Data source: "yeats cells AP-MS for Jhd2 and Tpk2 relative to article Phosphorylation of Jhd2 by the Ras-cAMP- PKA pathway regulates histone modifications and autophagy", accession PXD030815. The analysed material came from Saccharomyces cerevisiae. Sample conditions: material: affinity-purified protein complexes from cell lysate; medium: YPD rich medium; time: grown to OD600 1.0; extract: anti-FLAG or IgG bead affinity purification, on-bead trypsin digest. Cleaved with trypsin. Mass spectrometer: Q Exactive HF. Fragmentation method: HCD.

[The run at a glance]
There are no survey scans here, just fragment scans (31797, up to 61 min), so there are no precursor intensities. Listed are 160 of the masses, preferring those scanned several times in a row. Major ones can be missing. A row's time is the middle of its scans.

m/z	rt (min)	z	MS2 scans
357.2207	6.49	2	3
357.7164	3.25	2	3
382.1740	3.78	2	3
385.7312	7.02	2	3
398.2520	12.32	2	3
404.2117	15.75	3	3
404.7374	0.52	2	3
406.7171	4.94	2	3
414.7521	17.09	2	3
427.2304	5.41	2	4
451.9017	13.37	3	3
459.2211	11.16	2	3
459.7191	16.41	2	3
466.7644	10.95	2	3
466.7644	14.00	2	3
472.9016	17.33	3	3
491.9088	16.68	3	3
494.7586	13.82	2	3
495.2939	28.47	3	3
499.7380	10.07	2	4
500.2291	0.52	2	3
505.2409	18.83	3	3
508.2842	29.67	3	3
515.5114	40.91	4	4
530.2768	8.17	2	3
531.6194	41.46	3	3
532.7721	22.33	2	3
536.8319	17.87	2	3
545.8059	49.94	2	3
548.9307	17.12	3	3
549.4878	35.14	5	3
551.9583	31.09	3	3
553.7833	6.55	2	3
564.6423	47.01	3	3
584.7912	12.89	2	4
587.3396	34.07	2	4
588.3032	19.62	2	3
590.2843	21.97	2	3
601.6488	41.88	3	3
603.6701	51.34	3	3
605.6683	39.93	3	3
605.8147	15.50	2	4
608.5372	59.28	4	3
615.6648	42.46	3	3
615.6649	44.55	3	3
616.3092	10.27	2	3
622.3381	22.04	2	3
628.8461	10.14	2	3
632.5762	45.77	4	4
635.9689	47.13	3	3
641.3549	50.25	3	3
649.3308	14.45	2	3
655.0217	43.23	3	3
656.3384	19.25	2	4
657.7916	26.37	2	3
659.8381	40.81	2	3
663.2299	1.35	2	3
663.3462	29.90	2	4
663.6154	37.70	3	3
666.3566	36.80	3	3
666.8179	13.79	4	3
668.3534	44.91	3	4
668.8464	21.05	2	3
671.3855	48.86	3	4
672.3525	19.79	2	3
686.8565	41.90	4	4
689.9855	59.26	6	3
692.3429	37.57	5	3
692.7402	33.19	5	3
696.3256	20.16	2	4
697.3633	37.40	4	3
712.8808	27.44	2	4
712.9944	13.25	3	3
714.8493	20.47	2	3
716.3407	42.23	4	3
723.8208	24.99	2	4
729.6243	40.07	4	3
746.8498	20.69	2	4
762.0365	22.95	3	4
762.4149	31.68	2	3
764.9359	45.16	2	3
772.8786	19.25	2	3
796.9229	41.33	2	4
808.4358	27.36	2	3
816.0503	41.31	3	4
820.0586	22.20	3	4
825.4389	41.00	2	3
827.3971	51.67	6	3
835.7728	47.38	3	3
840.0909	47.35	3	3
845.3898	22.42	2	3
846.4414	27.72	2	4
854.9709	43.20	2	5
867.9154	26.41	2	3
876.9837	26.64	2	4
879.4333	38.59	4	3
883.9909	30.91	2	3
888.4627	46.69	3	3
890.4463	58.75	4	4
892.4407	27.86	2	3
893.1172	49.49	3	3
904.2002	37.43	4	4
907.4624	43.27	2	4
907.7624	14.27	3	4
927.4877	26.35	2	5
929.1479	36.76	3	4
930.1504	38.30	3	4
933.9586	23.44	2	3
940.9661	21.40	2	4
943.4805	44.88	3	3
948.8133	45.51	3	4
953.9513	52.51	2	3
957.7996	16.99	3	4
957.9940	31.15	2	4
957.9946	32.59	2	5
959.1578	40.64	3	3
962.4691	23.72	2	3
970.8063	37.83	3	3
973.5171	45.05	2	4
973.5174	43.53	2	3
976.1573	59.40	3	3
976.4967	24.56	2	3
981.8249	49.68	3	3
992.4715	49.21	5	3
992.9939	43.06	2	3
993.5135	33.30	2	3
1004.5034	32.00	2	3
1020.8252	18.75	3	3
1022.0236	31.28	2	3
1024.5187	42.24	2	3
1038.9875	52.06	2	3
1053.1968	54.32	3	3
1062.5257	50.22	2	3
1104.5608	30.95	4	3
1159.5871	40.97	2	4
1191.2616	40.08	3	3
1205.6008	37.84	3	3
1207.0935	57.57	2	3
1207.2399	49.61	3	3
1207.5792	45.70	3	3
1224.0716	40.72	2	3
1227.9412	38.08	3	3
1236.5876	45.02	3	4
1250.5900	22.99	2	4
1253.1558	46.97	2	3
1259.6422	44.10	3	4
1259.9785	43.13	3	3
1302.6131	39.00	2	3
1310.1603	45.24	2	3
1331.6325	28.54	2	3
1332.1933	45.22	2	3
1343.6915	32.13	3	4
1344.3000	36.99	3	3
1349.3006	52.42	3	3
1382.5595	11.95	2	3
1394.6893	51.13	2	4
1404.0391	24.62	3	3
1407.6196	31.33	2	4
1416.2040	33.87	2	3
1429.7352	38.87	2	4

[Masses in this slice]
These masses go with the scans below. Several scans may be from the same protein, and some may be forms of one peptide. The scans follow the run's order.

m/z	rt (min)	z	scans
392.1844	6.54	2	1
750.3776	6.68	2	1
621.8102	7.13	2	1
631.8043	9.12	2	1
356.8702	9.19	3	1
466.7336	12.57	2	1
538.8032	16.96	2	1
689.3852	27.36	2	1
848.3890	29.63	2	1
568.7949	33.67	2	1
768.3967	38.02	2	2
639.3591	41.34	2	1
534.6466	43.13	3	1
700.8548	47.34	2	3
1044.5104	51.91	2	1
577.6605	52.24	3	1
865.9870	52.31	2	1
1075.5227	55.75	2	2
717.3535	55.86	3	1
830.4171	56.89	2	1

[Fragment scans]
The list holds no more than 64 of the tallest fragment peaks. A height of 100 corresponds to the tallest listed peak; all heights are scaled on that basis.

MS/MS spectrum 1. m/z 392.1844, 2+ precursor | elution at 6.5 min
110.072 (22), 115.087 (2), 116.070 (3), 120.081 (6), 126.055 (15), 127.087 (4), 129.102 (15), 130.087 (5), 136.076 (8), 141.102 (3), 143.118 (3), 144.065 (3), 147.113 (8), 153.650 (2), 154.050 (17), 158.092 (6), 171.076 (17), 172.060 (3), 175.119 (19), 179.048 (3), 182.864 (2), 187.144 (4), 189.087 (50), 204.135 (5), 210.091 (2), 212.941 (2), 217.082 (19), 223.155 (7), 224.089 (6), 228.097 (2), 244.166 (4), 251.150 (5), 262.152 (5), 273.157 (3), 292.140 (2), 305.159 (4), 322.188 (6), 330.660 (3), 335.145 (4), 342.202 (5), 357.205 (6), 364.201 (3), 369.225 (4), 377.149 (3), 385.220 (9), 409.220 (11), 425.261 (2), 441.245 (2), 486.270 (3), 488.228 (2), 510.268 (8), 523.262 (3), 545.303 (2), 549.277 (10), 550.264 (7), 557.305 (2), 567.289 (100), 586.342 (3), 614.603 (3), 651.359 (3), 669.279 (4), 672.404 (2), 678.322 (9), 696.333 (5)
Candidate peptides: {"SEGTSFR": "99%"}
Peak identities: 567.289 = y5, 189.087 = a2, 217.082 = b2, 175.119 = y1, 409.220 = y3, 549.277 = y5-H2O, 678.322 = y6-H2O, 510.268 = y4, 550.264 = y5-NH3, 120.081 = imm. F, 158.092 = y1-NH3, 322.188 = y2, 696.333 = y6, 305.159 = y2-NH3

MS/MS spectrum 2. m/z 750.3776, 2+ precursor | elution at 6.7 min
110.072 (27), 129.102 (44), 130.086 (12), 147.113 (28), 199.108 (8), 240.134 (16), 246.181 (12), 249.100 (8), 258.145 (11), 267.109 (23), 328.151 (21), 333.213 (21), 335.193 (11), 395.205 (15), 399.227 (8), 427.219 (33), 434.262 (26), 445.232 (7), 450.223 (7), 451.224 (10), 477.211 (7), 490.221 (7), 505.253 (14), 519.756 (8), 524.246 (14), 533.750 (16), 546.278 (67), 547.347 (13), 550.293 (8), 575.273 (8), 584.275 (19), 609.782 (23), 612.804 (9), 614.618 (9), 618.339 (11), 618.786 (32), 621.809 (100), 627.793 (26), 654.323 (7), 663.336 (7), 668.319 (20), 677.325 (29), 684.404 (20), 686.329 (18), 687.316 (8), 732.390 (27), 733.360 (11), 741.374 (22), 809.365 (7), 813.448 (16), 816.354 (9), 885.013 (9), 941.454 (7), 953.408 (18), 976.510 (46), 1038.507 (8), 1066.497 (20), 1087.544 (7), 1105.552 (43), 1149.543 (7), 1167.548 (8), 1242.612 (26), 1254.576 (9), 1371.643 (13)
Candidate peptides: {"KEHEYEHLTSVK": "99%"}
Peak identities: 621.809 = y10 2+, 976.510 = y8, 129.102 = y1-H2O, 1105.552 = y9, 618.786 = b10-H2O 2+, 677.325 = b11 2+, 147.113 = y1, 110.072 = imm. H, 434.262 = y4, 1242.612 = y10, 627.793 = b10 2+, 267.109 = EH internal, 741.374 = p-H2O 2+, 333.213 = y3, 1066.497 = b8, 684.404 = y6, 668.319 = b11-H2O 2+, 584.275 = b9 2+, 686.329 = y11 2+, 953.408 = b7, 240.134 = b2-H2O, 533.750 = b8 2+, 813.448 = y7, 395.205 = b3, 524.246 = b4, 1371.643 = y11, 547.347 = y5, 246.181 = y2, 130.086 = y1-NH3, 258.145 = b2, 612.804 = y10-H2O 2+, 1254.576 = b10, 816.354 = b6, 575.273 = b9-H2O 2+, 1167.548 = b9, 1038.507 = a8, 687.316 = b5, 249.100 = EH-H2O internal, 1087.544 = y9-H2O, 1149.543 = b9-H2O, 477.211 = b7 2+

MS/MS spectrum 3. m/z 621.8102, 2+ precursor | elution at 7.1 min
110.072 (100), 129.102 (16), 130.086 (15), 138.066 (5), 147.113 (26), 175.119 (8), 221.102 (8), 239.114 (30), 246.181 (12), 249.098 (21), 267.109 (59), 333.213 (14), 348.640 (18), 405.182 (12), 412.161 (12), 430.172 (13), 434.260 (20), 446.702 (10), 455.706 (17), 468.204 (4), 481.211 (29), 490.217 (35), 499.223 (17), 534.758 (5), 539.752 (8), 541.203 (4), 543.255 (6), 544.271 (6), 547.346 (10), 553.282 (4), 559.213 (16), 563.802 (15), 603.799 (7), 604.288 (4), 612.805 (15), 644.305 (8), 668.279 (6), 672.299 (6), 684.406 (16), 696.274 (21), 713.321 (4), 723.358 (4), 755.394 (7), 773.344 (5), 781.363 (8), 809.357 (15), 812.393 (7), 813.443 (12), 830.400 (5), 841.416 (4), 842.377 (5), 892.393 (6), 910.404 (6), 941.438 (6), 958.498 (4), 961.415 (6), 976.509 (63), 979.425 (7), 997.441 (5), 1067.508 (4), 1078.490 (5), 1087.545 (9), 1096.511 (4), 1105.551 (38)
Against scan 2, the neutral mass is about 257.13 Da lighter. The peaks in common include scan 2's y2, y3, y4, y5, y6, y7, y8 and y9. Moved by the same mass, divided by the ion's charge: scan 2's b4 to 267.109 (b2 here), b5 to 430.172 (b3 here), b6 to 559.213 (b4 here), b7 to 696.274 (b5 here), b7 2+ to 348.640 (b5 2+ here).
Candidate peptides: {"HEYEHLTSVK": "99%"}
Peak identities: 110.072 = imm. H, 976.509 = y8, 267.109 = b2, 1105.551 = y9, 490.217 = b8-H2O 2+, 239.114 = a2, 147.113 = y1, 696.274 = b5, 249.098 = b2-H2O, 434.260 = y4, 348.640 = b5 2+, 455.706 = b7 2+, 499.223 = b8 2+, 129.102 = y1-H2O, 559.213 = b4, 684.406 = y6, 809.357 = b6, 612.805 = p-H2O 2+, 130.086 = y1-NH3, 333.213 = y3, 430.172 = b3, 813.443 = y7, 405.182 = b6 2+, 412.161 = b3-H2O, 246.181 = y2, 446.702 = b7-H2O 2+, 547.346 = y5, 1087.545 = y9-H2O, 781.363 = a6, 539.752 = b9-H2O 2+, 979.425 = b8-H2O, 668.279 = a5, 544.271 = y9-H2O 2+, 543.255 = YEHL internal, 910.404 = b7, 892.393 = b7-H2O, 1078.490 = b9-H2O, 997.441 = b8, 553.282 = y9 2+, 1096.511 = b9, 958.498 = y8-H2O, 541.203 = b4-H2O

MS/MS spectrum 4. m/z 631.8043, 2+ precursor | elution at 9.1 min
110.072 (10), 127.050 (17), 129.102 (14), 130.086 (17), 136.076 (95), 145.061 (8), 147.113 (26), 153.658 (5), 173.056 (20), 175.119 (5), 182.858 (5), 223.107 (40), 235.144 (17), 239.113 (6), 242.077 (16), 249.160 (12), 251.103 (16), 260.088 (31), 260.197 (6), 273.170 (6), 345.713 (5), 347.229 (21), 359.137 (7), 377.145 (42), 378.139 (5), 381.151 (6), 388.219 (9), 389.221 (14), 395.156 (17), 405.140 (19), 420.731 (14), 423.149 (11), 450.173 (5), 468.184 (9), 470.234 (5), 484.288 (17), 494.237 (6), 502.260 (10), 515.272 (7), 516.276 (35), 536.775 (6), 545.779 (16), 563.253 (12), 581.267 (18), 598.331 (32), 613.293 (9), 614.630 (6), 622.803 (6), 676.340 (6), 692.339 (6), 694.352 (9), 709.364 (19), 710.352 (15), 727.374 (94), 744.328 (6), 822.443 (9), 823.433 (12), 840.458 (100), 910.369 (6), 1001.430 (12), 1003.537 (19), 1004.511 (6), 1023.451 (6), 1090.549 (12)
Candidate peptides: {"GDSYIENHSLK": "99%"}
Peak identities: 840.458 = y7, 136.076 = imm. Y, 727.374 = y6, 223.107 = SY-CO internal, 598.331 = y5, 260.088 = b3, 147.113 = y1, 347.229 = y3, 173.056 = b2, 405.140 = b4-H2O, 709.364 = y6-H2O, 395.156 = a4, 130.086 = y1-NH3, 484.288 = y4, 242.077 = b3-H2O, 251.103 = SY internal, 545.779 = y9 2+, 710.352 = y6-NH3, 129.102 = y1-H2O, 420.731 = y7 2+, 823.433 = y7-NH3, 1090.549 = y9, 423.149 = b4, 502.260 = y8 2+, 110.072 = imm. H, 822.443 = y7-H2O, 468.184 = ENHS internal, 145.061 = a2, 381.151 = ENH internal, 622.803 = p-H2O 2+, 260.197 = y2, 536.775 = y9-H2O 2+, 494.237 = IENH internal

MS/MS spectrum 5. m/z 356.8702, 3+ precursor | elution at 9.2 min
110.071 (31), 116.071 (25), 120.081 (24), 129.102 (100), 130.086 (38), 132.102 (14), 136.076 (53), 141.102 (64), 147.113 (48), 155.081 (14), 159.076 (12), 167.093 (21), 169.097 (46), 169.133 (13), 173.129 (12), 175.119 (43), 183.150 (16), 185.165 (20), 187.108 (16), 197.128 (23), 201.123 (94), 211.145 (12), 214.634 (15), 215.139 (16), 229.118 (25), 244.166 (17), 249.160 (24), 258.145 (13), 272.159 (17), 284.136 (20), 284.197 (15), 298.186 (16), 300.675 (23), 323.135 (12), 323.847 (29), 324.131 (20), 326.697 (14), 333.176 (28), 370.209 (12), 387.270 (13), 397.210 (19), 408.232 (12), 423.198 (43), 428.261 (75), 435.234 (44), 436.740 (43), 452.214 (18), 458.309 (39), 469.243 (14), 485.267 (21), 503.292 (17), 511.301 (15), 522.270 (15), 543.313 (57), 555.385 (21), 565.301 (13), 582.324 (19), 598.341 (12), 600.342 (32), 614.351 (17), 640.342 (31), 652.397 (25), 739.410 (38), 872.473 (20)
Candidate peptides: {"VPGYGHAVLR": "99%"}
Peak identities: 136.076 = imm. Y, 436.740 = y8 2+, 175.119 = y1, 458.309 = y4, 110.071 = imm. H, 323.847 = y9 3+, 197.128 = b2, 485.267 = y9 2+, 872.473 = y8, 298.186 = y5 2+, 284.197 = AVL internal, 326.697 = y6 2+, 169.133 = a2, 387.270 = y3, 408.232 = y7 2+

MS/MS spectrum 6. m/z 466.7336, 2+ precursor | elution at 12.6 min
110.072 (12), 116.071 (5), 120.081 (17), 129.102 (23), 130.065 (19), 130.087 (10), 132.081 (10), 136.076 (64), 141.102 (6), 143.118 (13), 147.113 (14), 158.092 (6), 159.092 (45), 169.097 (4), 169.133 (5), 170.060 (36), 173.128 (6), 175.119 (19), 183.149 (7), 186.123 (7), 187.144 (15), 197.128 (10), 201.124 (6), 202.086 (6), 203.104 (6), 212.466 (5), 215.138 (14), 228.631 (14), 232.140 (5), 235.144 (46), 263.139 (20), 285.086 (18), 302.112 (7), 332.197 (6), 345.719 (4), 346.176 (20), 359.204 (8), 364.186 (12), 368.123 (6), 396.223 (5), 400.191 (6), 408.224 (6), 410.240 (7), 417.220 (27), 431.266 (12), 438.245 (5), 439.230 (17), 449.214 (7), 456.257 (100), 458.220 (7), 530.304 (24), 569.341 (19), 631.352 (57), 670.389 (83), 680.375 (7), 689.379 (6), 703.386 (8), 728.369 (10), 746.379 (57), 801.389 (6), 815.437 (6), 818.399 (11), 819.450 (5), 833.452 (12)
Candidate peptides: {"WDTLNAGR": "99%"}
Peak identities: 631.352 = y6, 746.379 = y7, 159.092 = imm. W, 417.220 = y4, 530.304 = y5, 175.119 = y1, 728.369 = y7-H2O, 302.112 = b2, 458.220 = p-NH3 2+, 158.092 = y1-NH3, 400.191 = y4-NH3, 232.140 = y2

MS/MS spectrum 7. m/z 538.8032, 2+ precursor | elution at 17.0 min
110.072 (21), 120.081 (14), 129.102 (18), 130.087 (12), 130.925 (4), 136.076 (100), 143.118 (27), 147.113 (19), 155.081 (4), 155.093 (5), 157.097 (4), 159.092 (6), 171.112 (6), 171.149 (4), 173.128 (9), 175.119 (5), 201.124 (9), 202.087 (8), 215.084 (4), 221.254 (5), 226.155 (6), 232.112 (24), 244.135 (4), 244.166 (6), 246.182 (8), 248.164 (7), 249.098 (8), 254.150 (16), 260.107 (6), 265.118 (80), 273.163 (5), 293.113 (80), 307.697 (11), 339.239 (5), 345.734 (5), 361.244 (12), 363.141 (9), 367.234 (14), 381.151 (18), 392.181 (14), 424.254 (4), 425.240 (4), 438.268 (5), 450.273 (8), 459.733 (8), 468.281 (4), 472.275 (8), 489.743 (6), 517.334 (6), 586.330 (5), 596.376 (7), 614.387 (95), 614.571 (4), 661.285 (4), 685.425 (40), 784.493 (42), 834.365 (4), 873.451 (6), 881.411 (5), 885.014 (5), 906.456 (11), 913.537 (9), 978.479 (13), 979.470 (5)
Candidate peptides: {"YEVAPGVLTK": "99%"}
Peak identities: 136.076 = imm. Y, 614.387 = y6, 265.118 = a2, 293.113 = b2, 784.493 = y8, 685.425 = y7, 143.118 = VA-CO internal, 147.113 = y1, 129.102 = y1-H2O, 254.150 = PGV internal, 392.181 = b3, 367.234 = PGVL internal, 361.244 = y3, 130.087 = y1-NH3, 307.697 = y6 2+, 913.537 = y9, 248.164 = y2, 596.376 = y6-H2O, 171.112 = VA internal, 517.334 = y5, 157.097 = GV internal, 468.281 = PGVLT internal, 155.081 = PG internal

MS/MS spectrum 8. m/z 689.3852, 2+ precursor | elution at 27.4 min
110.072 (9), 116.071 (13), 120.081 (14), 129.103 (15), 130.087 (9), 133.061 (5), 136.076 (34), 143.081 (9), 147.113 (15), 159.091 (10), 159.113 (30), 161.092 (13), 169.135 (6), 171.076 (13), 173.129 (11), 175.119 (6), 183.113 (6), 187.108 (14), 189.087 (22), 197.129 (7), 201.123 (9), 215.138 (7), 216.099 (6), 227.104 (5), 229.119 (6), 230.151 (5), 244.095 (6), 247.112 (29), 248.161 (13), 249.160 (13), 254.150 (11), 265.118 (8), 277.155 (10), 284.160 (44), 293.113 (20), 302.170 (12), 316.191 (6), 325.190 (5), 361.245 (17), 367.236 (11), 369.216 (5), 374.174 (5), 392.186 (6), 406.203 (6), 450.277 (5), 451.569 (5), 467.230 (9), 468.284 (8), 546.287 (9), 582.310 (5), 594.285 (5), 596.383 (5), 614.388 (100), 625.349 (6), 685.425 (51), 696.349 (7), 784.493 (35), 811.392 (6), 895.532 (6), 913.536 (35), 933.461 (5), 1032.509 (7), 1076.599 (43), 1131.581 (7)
Compared with scan 7, this peptide measures about 301.16 Da heavier. The peaks in common include scan 7's y1, y2, y3, y6, y7, y8 and y9.
Candidate peptides: {"STIYEVAPGVLTK": "99%"}
Peak identities: 614.388 = y6, 685.425 = y7, 284.160 = b3-H2O, 1076.599 = y10, 913.536 = y9, 784.493 = y8, 136.076 = imm. Y, 189.087 = b2, 293.113 = YE internal, 361.245 = y3, 129.103 = y1-H2O, 147.113 = y1, 248.161 = y2, 171.076 = b2-H2O, 249.160 = IY-CO internal, 161.092 = a2, 302.170 = b3, 254.150 = PGV internal, 367.236 = PGVL internal, 277.155 = IY internal, 201.123 = EV-CO internal, 130.087 = y1-NH3, 265.118 = YE-CO internal, 468.284 = PGVLT internal, 197.129 = TI-H2O internal, 215.138 = TI internal, 895.532 = y9-H2O, 229.119 = EV internal, 596.383 = y6-H2O, 325.190 = VAPG internal, 230.151 = y2-H2O

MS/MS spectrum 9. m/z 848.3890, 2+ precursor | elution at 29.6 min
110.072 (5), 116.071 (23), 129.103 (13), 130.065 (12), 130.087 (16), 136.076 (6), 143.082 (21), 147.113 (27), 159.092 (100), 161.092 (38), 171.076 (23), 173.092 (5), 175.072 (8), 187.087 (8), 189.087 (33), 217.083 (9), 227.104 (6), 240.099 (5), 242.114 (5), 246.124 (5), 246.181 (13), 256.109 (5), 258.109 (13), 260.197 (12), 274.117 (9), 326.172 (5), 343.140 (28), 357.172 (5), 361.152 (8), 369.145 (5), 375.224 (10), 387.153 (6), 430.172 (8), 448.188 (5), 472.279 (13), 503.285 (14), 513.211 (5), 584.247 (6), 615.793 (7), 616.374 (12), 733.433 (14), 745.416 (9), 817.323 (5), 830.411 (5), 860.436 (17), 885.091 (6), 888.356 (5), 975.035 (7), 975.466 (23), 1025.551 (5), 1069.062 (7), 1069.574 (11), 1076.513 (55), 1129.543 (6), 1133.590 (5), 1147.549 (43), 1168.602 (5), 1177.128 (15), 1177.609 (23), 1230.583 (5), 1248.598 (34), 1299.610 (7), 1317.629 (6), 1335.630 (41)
Candidate peptides: {"SSWSTATDDELQDIK": "99%"}
Peak identities: 159.092 = imm. W, 1076.513 = y9, 1147.549 = y10, 1335.630 = y12, 161.092 = ST-CO internal, 1248.598 = y11, 189.087 = ST internal, 343.140 = b3-H2O, 147.113 = y1, 975.466 = y8, 171.076 = ST-H2O internal, 860.436 = y7, 130.087 = y1-NH3, 503.285 = y4, 129.103 = y1-H2O, 616.374 = y5, 260.197 = y2, 375.224 = y3, 217.083 = TD internal, 745.416 = y6, 274.117 = SW internal, 175.072 = b2, 430.172 = b4-H2O, 361.152 = b3, 615.793 = y11-H2O 2+, 1317.629 = y12-H2O, 1129.543 = y10-H2O, 448.188 = b4, 1230.583 = y11-H2O, 246.124 = SW-CO internal, 173.092 = TA internal, 256.109 = SW-H2O internal

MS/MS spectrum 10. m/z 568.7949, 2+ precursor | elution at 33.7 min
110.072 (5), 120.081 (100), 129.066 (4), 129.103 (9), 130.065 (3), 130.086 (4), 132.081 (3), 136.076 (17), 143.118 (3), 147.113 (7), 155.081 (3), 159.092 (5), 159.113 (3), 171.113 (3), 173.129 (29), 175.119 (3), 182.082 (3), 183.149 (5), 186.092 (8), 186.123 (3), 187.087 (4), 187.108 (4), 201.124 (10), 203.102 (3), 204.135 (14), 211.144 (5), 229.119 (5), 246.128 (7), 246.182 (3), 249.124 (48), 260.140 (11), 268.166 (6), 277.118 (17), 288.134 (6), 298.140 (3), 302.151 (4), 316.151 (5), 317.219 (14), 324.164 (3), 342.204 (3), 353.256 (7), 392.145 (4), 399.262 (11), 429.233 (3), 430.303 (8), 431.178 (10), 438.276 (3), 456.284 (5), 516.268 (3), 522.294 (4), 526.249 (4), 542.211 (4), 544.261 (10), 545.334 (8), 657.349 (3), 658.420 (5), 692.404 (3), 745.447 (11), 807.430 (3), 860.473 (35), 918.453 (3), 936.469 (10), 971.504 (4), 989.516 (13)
Candidate peptides: {"FEDSLDLLGK": "99%"}
Peak identities: 120.081 = imm. F, 249.124 = a2, 860.473 = y8, 173.129 = SL-CO internal, 277.118 = b2, 204.135 = y2, 317.219 = y3, 989.516 = y9, 745.447 = y7, 431.178 = DSLD internal, 201.124 = SL internal, 129.103 = y1-H2O, 545.334 = y5, 430.303 = y4, 147.113 = y1, 658.420 = y6, 316.151 = DSL internal, 229.119 = LD internal, 971.504 = y9-H2O, 130.086 = y1-NH3, 187.108 = y2-NH3, 392.145 = b3, 186.123 = y2-H2O, 143.118 = LG-CO internal, 298.140 = DSL-H2O internal, 429.233 = SLDL internal, 342.204 = LDL internal, 171.113 = LG internal

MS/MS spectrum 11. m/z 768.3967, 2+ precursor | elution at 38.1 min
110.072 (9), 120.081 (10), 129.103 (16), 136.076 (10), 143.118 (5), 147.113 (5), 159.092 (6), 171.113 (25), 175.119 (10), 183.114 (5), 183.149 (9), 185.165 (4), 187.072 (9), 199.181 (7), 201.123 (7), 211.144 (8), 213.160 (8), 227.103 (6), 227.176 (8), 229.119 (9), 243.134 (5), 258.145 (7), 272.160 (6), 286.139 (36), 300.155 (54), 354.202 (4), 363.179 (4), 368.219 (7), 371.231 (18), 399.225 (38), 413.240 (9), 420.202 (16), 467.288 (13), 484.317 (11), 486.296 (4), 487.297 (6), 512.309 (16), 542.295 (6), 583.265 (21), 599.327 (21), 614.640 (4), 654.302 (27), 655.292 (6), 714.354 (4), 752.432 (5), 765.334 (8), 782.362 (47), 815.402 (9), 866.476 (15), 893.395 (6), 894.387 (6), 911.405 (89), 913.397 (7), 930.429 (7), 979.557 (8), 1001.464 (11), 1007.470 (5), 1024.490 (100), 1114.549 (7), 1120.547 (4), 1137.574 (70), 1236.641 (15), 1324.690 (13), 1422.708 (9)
Candidate peptides: {"IGEVLLEQAYGGMR": "99%"}
Peak identities: 1024.490 = y9, 911.405 = y8, 1137.574 = y10, 300.155 = b3, 782.362 = y7, 399.225 = b4, 286.139 = GEV internal, 654.302 = y6, 171.113 = b2, 583.265 = y5, 371.231 = a4, 420.202 = y4, 512.309 = b5, 1236.641 = y11, 484.317 = a5, 136.076 = imm. Y, 175.119 = y1, 1422.708 = y13, 187.072 = GE internal, 229.119 = EV internal, 765.334 = y7-NH3, 227.176 = LL internal, 213.160 = VL internal, 199.181 = LL-CO internal, 201.123 = EV-CO internal, 893.395 = y8-H2O, 272.160 = a3, 1007.470 = y9-NH3, 143.118 = a2, 243.134 = LE internal, 185.165 = VL-CO internal, 1120.547 = y10-NH3, 363.179 = y3

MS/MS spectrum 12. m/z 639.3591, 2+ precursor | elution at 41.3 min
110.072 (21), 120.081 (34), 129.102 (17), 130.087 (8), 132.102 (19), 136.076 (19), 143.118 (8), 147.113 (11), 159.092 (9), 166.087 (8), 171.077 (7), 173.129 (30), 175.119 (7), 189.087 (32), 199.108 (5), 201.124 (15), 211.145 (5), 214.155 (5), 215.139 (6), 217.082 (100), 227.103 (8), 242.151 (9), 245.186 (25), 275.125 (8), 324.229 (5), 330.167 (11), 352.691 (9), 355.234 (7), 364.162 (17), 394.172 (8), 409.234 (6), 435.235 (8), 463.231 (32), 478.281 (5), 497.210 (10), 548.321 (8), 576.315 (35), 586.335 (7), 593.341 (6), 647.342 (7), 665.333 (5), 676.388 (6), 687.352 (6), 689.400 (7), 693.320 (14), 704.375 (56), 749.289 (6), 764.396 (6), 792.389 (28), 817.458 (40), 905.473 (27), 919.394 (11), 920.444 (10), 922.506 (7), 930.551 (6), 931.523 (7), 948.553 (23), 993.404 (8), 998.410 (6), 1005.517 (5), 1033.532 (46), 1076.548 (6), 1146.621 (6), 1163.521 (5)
Candidate peptides: {"SEIPEHVIQLL": "99%"}
Peak identities: 217.082 = b2, 704.375 = PEHVIQ internal, 1033.532 = b9, 576.315 = PEHVI internal, 463.231 = PEHV internal, 189.087 = a2, 792.389 = b7, 905.473 = b8, 245.186 = y2, 948.553 = y8, 110.072 = imm. H, 132.102 = y1, 364.162 = PEH internal, 693.320 = b6, 330.167 = b3, 355.234 = y3-H2O, 931.523 = y8-NH3, 764.396 = a7, 1146.621 = b10, 478.281 = HVIQ internal

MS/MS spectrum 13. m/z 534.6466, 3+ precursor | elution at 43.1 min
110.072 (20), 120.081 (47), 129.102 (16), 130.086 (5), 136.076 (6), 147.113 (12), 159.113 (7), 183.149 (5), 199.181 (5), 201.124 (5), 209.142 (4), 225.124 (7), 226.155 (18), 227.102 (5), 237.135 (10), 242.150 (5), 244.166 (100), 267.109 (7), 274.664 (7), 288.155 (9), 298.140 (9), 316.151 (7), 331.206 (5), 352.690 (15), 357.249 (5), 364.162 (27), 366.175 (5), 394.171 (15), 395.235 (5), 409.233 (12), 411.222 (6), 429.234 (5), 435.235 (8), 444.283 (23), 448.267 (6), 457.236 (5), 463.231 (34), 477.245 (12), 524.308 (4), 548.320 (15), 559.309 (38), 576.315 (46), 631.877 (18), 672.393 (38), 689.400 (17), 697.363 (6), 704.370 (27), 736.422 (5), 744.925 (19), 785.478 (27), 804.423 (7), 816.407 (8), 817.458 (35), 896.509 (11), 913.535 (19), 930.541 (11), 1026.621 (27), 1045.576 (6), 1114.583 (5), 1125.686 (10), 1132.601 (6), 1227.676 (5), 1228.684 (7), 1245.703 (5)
Candidate peptides: {"IPEHVIQLLDSLPK": "99%"}
Peak identities: 244.166 = y2, 576.315 = b5, 559.309 = y5, 672.393 = y6, 817.458 = b7, 463.231 = PEHV internal, 1026.621 = y9, 785.478 = y7, 364.162 = PEH internal, 704.370 = PEHVIQ internal, 444.283 = y4, 110.072 = imm. H, 744.925 = y13 2+, 913.535 = y8, 226.155 = y2-H2O, 631.877 = y11 2+, 689.400 = b6, 129.102 = y1-H2O, 548.320 = a5, 147.113 = y1, 409.233 = b7 2+, 477.245 = b4, 930.541 = b8, 896.509 = y8-NH3, 1125.686 = y10, 237.135 = HV internal, 298.140 = LDS-H2O internal, 267.109 = EH internal, 316.151 = LDS internal, 1228.684 = b11-H2O isotope, 448.267 = y8-H2O 2+, 242.150 = IQ internal, 357.249 = y3, 366.175 = EHV internal, 429.234 = LLDS internal, 130.086 = y1-NH3, 227.102 = PE internal, 1227.676 = b11-H2O, 183.149 = a2, 201.124 = SL internal

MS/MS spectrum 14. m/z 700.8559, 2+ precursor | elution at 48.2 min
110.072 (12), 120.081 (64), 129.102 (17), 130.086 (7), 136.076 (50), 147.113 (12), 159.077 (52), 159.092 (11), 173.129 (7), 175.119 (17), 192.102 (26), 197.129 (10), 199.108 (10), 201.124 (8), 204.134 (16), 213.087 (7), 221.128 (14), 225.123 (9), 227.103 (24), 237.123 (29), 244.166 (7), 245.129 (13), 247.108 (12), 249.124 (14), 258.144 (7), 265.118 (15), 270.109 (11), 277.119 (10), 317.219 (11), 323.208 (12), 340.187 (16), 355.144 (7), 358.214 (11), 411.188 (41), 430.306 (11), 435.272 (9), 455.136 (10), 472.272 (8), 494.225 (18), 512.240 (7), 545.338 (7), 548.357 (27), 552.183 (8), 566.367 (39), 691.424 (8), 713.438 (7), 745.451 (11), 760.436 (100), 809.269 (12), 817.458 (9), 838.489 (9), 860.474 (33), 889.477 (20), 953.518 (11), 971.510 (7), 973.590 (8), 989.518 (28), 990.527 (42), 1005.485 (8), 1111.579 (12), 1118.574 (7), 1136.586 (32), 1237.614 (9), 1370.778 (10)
Compared with scan 10, the neutral mass is about 264.12 Da heavier. Shared peaks include scan 10's y1, y2, y3, y4, y5, y7, y8 and y9.
Candidate peptides: {"YTFEDSLDLLGK": "90%"}
Peak identities: 120.081 = imm. F, 136.076 = imm. Y, 860.474 = y8, 1136.586 = y10, 237.123 = a2, 989.518 = y9, 129.102 = y1-H2O, 204.134 = y2, 265.118 = b2, 147.113 = y1, 247.108 = b2-H2O, 430.306 = y4, 745.451 = y7, 317.219 = y3, 971.510 = y9-H2O, 1118.574 = y10-H2O, 545.338 = y5, 130.086 = y1-NH3

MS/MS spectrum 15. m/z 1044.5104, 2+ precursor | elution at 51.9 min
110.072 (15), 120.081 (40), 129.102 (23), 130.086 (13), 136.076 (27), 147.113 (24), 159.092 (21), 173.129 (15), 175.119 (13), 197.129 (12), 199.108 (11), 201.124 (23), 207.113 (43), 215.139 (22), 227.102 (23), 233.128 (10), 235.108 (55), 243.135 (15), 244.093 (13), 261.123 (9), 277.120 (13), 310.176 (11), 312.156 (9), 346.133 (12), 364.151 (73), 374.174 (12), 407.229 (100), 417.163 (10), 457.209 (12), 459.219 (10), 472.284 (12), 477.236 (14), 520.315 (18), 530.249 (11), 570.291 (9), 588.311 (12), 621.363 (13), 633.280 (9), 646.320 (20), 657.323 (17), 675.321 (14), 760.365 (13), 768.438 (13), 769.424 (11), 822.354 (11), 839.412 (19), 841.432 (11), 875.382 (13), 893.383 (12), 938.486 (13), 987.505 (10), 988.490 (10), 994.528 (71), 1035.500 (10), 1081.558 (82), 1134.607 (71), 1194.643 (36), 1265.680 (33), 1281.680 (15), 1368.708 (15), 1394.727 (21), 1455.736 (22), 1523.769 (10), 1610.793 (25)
Candidate peptides: {"LEQDFSSFPVVTDDITFK": "90%"}
Peak identities: 1134.607 = y10, 120.081 = imm. F, 147.113 = y1, 129.102 = y1-H2O, 1455.736 = y13, 215.139 = a2, 839.412 = y7, 1368.708 = y12, 1281.680 = y11, 243.135 = b2, 477.236 = DITF internal, 938.486 = y8, 130.086 = y1-NH3, 1035.500 = p-H2O 2+, 633.280 = b5

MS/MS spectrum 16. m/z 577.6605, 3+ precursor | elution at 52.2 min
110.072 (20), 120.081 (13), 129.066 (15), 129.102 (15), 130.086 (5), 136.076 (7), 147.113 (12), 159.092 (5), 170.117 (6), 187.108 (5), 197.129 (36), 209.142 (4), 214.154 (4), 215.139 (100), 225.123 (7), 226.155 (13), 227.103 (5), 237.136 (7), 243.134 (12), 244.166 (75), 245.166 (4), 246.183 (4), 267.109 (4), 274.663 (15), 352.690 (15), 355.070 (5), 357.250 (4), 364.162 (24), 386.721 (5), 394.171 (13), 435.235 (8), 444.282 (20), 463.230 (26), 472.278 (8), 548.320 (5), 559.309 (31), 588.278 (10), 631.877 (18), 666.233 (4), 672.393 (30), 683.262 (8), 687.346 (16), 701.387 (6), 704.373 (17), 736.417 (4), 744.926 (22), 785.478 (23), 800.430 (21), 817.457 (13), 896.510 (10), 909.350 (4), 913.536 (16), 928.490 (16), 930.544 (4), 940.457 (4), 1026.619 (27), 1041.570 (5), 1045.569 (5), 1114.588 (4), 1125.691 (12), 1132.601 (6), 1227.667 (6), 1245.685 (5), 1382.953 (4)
Relative to scan 13, this peptide measures about 129.04 Da heavier. Recurring here: that scan's y5, y6, y7, y8, y9, y10, y11 2+ and y13 2+.
Candidate peptides: {"EIPEHVIQLLDSLPK": "99%"}
Peak identities: 215.139 = a2, 244.166 = y2, 559.309 = y5, 672.393 = y6, 1026.619 = y9, 463.230 = PEHV internal, 364.162 = PEH internal, 785.478 = y7, 744.926 = y13 2+, 800.430 = b7-H2O, 110.072 = imm. H, 444.282 = y4, 631.877 = y11 2+, 704.373 = PEHVIQ internal, 913.536 = y8, 928.490 = b8-H2O, 687.346 = b6-H2O, 129.102 = y1-H2O, 226.155 = y2-H2O, 147.113 = y1, 1125.691 = y10, 243.134 = b2, 896.510 = y8-NH3, 588.278 = b5-H2O, 225.123 = b2-H2O, 237.136 = HV internal, 227.103 = PE internal, 130.086 = y1-NH3, 1041.570 = b9-H2O, 357.250 = y3, 209.142 = HV-CO internal, 736.417 = y13-NH3 2+, 267.109 = EH internal

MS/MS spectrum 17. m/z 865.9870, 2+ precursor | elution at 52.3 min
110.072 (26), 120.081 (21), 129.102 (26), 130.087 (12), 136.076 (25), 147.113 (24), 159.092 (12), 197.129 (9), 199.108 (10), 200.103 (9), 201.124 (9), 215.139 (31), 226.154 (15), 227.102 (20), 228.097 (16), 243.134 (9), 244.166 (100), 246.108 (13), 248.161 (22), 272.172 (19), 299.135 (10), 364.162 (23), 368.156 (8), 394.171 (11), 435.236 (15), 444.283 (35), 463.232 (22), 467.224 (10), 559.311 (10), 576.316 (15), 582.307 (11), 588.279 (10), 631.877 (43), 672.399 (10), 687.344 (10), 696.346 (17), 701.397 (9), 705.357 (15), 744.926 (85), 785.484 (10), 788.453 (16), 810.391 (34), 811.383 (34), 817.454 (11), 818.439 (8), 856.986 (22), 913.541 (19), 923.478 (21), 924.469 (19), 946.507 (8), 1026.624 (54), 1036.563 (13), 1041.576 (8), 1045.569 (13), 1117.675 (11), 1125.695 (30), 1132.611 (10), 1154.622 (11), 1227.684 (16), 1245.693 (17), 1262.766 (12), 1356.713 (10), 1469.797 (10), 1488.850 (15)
The same neutral mass as scan 16, in a different charge state and at about the same time. The peaks in common include scan 16's y5, y6, y7, y8, y9, y10, y11 2+ and y13 2+.
Candidate peptides: {"EIPEHVIQLLDSLPK": "99%"}
Peak identities: 244.166 = y2, 744.926 = y13 2+, 1026.624 = y9, 631.877 = y11 2+, 444.283 = y4, 215.139 = a2, 1125.695 = y10, 110.072 = imm. H, 129.102 = y1-H2O, 147.113 = y1, 364.162 = PEH internal, 463.232 = PEHV internal, 856.986 = p-H2O 2+, 227.102 = PE internal, 913.541 = y8, 226.154 = y2-H2O, 1488.850 = y13, 705.357 = b6, 576.316 = PEHVI internal, 130.087 = y1-NH3, 1262.766 = y11, 687.344 = b6-H2O, 588.279 = b5-H2O, 559.311 = y5, 1356.713 = b12-H2O, 785.484 = y7, 199.108 = PE-CO internal, 672.399 = y6, 1469.797 = b13-H2O, 243.134 = b2, 201.124 = SL internal, 818.439 = b7, 946.507 = b8, 1041.576 = b9-H2O

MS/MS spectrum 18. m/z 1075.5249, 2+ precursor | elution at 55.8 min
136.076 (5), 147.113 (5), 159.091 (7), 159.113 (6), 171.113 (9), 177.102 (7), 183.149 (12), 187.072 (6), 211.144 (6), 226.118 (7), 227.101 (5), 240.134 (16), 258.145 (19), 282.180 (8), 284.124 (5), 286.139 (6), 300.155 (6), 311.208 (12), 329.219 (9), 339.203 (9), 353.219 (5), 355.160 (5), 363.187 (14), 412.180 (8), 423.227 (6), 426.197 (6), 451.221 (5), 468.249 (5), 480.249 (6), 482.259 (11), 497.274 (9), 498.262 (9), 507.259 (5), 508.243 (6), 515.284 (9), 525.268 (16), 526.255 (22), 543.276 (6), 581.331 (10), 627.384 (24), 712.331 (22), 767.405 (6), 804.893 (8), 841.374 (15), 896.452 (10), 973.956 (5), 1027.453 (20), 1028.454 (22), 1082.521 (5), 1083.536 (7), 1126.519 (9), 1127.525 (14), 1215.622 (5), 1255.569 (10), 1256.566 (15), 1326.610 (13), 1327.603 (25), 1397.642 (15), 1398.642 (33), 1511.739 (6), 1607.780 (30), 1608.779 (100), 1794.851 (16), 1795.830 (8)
Candidate peptides: {"LGSVGEPIAAEVWEWYSEK": "99%"}
Peak identities: 1607.780 = y13, 712.331 = y5, 526.255 = y4, 1028.454 = y7 isotope, 1027.453 = y7, 258.145 = b3, 240.134 = b3-H2O, 525.268 = b6-H2O, 841.374 = y6, 1256.566 = y9 isotope, 1397.642 = y11, 363.187 = y3, 1326.610 = y10, 482.259 = PIAAE internal, 581.331 = PIAAEV internal, 1255.569 = y9, 1126.519 = y8, 171.113 = b2, 339.203 = b4-H2O, 515.284 = a6, 282.180 = PIA internal, 159.091 = imm. W, 300.155 = AEV internal, 543.276 = b6, 286.139 = VGE internal, 508.243 = y4-H2O, 353.219 = PIAA internal, 147.113 = y1, 136.076 = imm. Y, 284.124 = GEP internal

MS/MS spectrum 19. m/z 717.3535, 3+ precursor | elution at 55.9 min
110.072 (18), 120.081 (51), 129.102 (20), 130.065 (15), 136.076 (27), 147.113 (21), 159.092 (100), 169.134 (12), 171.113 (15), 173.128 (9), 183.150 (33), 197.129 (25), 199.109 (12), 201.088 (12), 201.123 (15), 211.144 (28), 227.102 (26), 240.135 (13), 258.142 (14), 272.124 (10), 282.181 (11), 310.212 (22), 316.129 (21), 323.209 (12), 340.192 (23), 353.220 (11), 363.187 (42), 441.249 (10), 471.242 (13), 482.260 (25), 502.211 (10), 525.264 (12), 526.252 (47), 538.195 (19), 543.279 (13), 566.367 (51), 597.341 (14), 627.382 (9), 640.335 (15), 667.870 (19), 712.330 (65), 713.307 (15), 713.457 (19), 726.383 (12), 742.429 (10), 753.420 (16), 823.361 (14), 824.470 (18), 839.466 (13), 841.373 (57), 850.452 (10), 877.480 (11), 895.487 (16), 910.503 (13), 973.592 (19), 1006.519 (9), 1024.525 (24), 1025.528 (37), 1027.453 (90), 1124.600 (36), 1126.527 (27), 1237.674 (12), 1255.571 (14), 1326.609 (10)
Same neutral mass as scan 18, at another charge and at about the same time. Shared peaks include that scan's y3, y4, y5, y6, y7, y8, y9 and y10.
Candidate peptides: {"LGSVGEPIAAEVWEWYSEK": "99%"}
Peak identities: 159.092 = imm. W, 1027.453 = y7, 712.330 = y5, 841.373 = y6, 526.252 = y4, 363.187 = y3, 183.150 = PI-CO internal, 211.144 = PI internal, 136.076 = imm. Y, 1126.527 = y8, 227.102 = EP internal, 482.260 = PIAAE internal, 1024.525 = b11, 147.113 = y1, 316.129 = WE internal, 129.102 = y1-H2O, 753.420 = b8, 895.487 = b10, 171.113 = b2, 640.335 = b7, 258.142 = b3, 1255.571 = y9, 823.361 = y6-H2O, 240.135 = b3-H2O, 543.279 = b6, 201.088 = AE internal, 525.264 = b6-H2O, 199.109 = EP-CO internal, 282.181 = PIA internal, 353.220 = PIAA internal, 877.480 = b10-H2O, 1326.609 = y10, 502.211 = WEW internal, 272.124 = AAE internal, 1006.519 = b11-H2O

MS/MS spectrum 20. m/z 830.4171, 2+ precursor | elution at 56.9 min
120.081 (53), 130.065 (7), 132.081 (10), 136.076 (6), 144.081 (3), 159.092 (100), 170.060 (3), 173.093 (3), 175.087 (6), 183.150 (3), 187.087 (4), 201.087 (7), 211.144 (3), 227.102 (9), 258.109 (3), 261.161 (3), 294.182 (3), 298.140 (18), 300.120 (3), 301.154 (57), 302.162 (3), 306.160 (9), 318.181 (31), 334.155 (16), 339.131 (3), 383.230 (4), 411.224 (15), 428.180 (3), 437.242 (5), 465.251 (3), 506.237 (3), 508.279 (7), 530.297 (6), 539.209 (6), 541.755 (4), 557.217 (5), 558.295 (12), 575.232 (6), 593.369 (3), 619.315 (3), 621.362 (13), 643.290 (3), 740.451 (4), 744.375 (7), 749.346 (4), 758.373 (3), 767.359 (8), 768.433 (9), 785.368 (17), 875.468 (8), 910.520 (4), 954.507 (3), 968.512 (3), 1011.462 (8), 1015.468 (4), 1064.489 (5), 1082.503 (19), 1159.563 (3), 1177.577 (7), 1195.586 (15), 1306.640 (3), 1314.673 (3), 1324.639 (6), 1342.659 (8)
Candidate peptides: {"AEGSTEPLPEALFWL": "99%"}
Peak identities: 159.092 = imm. W, 120.081 = imm. F, 318.181 = y2, 1082.503 = b11, 298.140 = PEA internal, 785.368 = b8, 334.155 = FW internal, 1195.586 = b12, 411.224 = LPEA internal, 621.362 = PLPEAL internal, 558.295 = PEALF internal, 227.102 = EP internal, 306.160 = FW-CO internal, 1011.462 = b10, 1342.659 = b13, 767.359 = b8-H2O, 875.468 = y7, 508.279 = PLPEA internal, 1177.577 = b12-H2O, 744.375 = PEALFW internal, 201.087 = b2, 1324.639 = b13-H2O, 575.232 = b6, 557.217 = b6-H2O, 1064.489 = b11-H2O, 437.242 = EPLP internal, 211.144 = PL internal, 173.093 = a2, 258.109 = b3, 465.251 = y3, 183.150 = PL-CO internal, 261.161 = LF internal, 428.180 = b5-H2O

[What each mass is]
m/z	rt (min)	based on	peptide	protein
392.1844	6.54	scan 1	SEGTSFR	RPS27A (or a close relative)
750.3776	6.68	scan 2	KEHEYEHLTSVK	ACS1
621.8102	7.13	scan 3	HEYEHLTSVK	ACS1
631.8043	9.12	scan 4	GDSYIENHSLK	ACS1
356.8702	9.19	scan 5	VPGYGHAVLR	CIT1
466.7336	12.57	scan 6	WDTLNAGR	CIT1
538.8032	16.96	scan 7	YEVAPGVLTK	CIT1
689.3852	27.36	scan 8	STIYEVAPGVLTK	CIT1
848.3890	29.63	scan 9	SSWSTATDDELQDIK	ACS1
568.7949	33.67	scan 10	FEDSLDLLGK	CIT1 (or a close relative)
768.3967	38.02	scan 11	IGEVLLEQAYGGMR	CIT1
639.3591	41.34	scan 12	SEIPEHVIQLL	CIT1
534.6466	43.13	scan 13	IPEHVIQLLDSLPK	CIT1
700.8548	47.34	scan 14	YTFEDSLDLLGK	CIT1 (or a close relative)
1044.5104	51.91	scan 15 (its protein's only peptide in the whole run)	LEQDFSSFPVVTDDITFK	TPS3 (rests on one peptide)
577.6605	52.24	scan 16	EIPEHVIQLLDSLPK	CIT1
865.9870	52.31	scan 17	EIPEHVIQLLDSLPK	CIT1
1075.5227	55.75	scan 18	LGSVGEPIAAEVWEWYSEK	ACS1
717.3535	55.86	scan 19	LGSVGEPIAAEVWEWYSEK	ACS1
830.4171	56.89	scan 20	AEGSTEPLPEALFWL	CIT1

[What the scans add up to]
- Scans 2, 3, 4, 9, 18 and 19: 5 peptides of Acetyl-coenzyme A synthetase 1 (ACS1, Q01574). These scans cover residues 36-47, 424-434, 439-457 and 628-642 of its 713 residues.
- Scans 5, 6, 7, 8, 10, 11, 12, 13, 14, 16, 17 and 20: 11 peptides of Citrate synthase, mitochondrial (CIT1, P00890). These scans cover residues 72-85, 120-134, 157-172, 209-220, 344-351, 353-362 and 389-401 of its 479 residues. 2 of the peptides could also come from a close relative.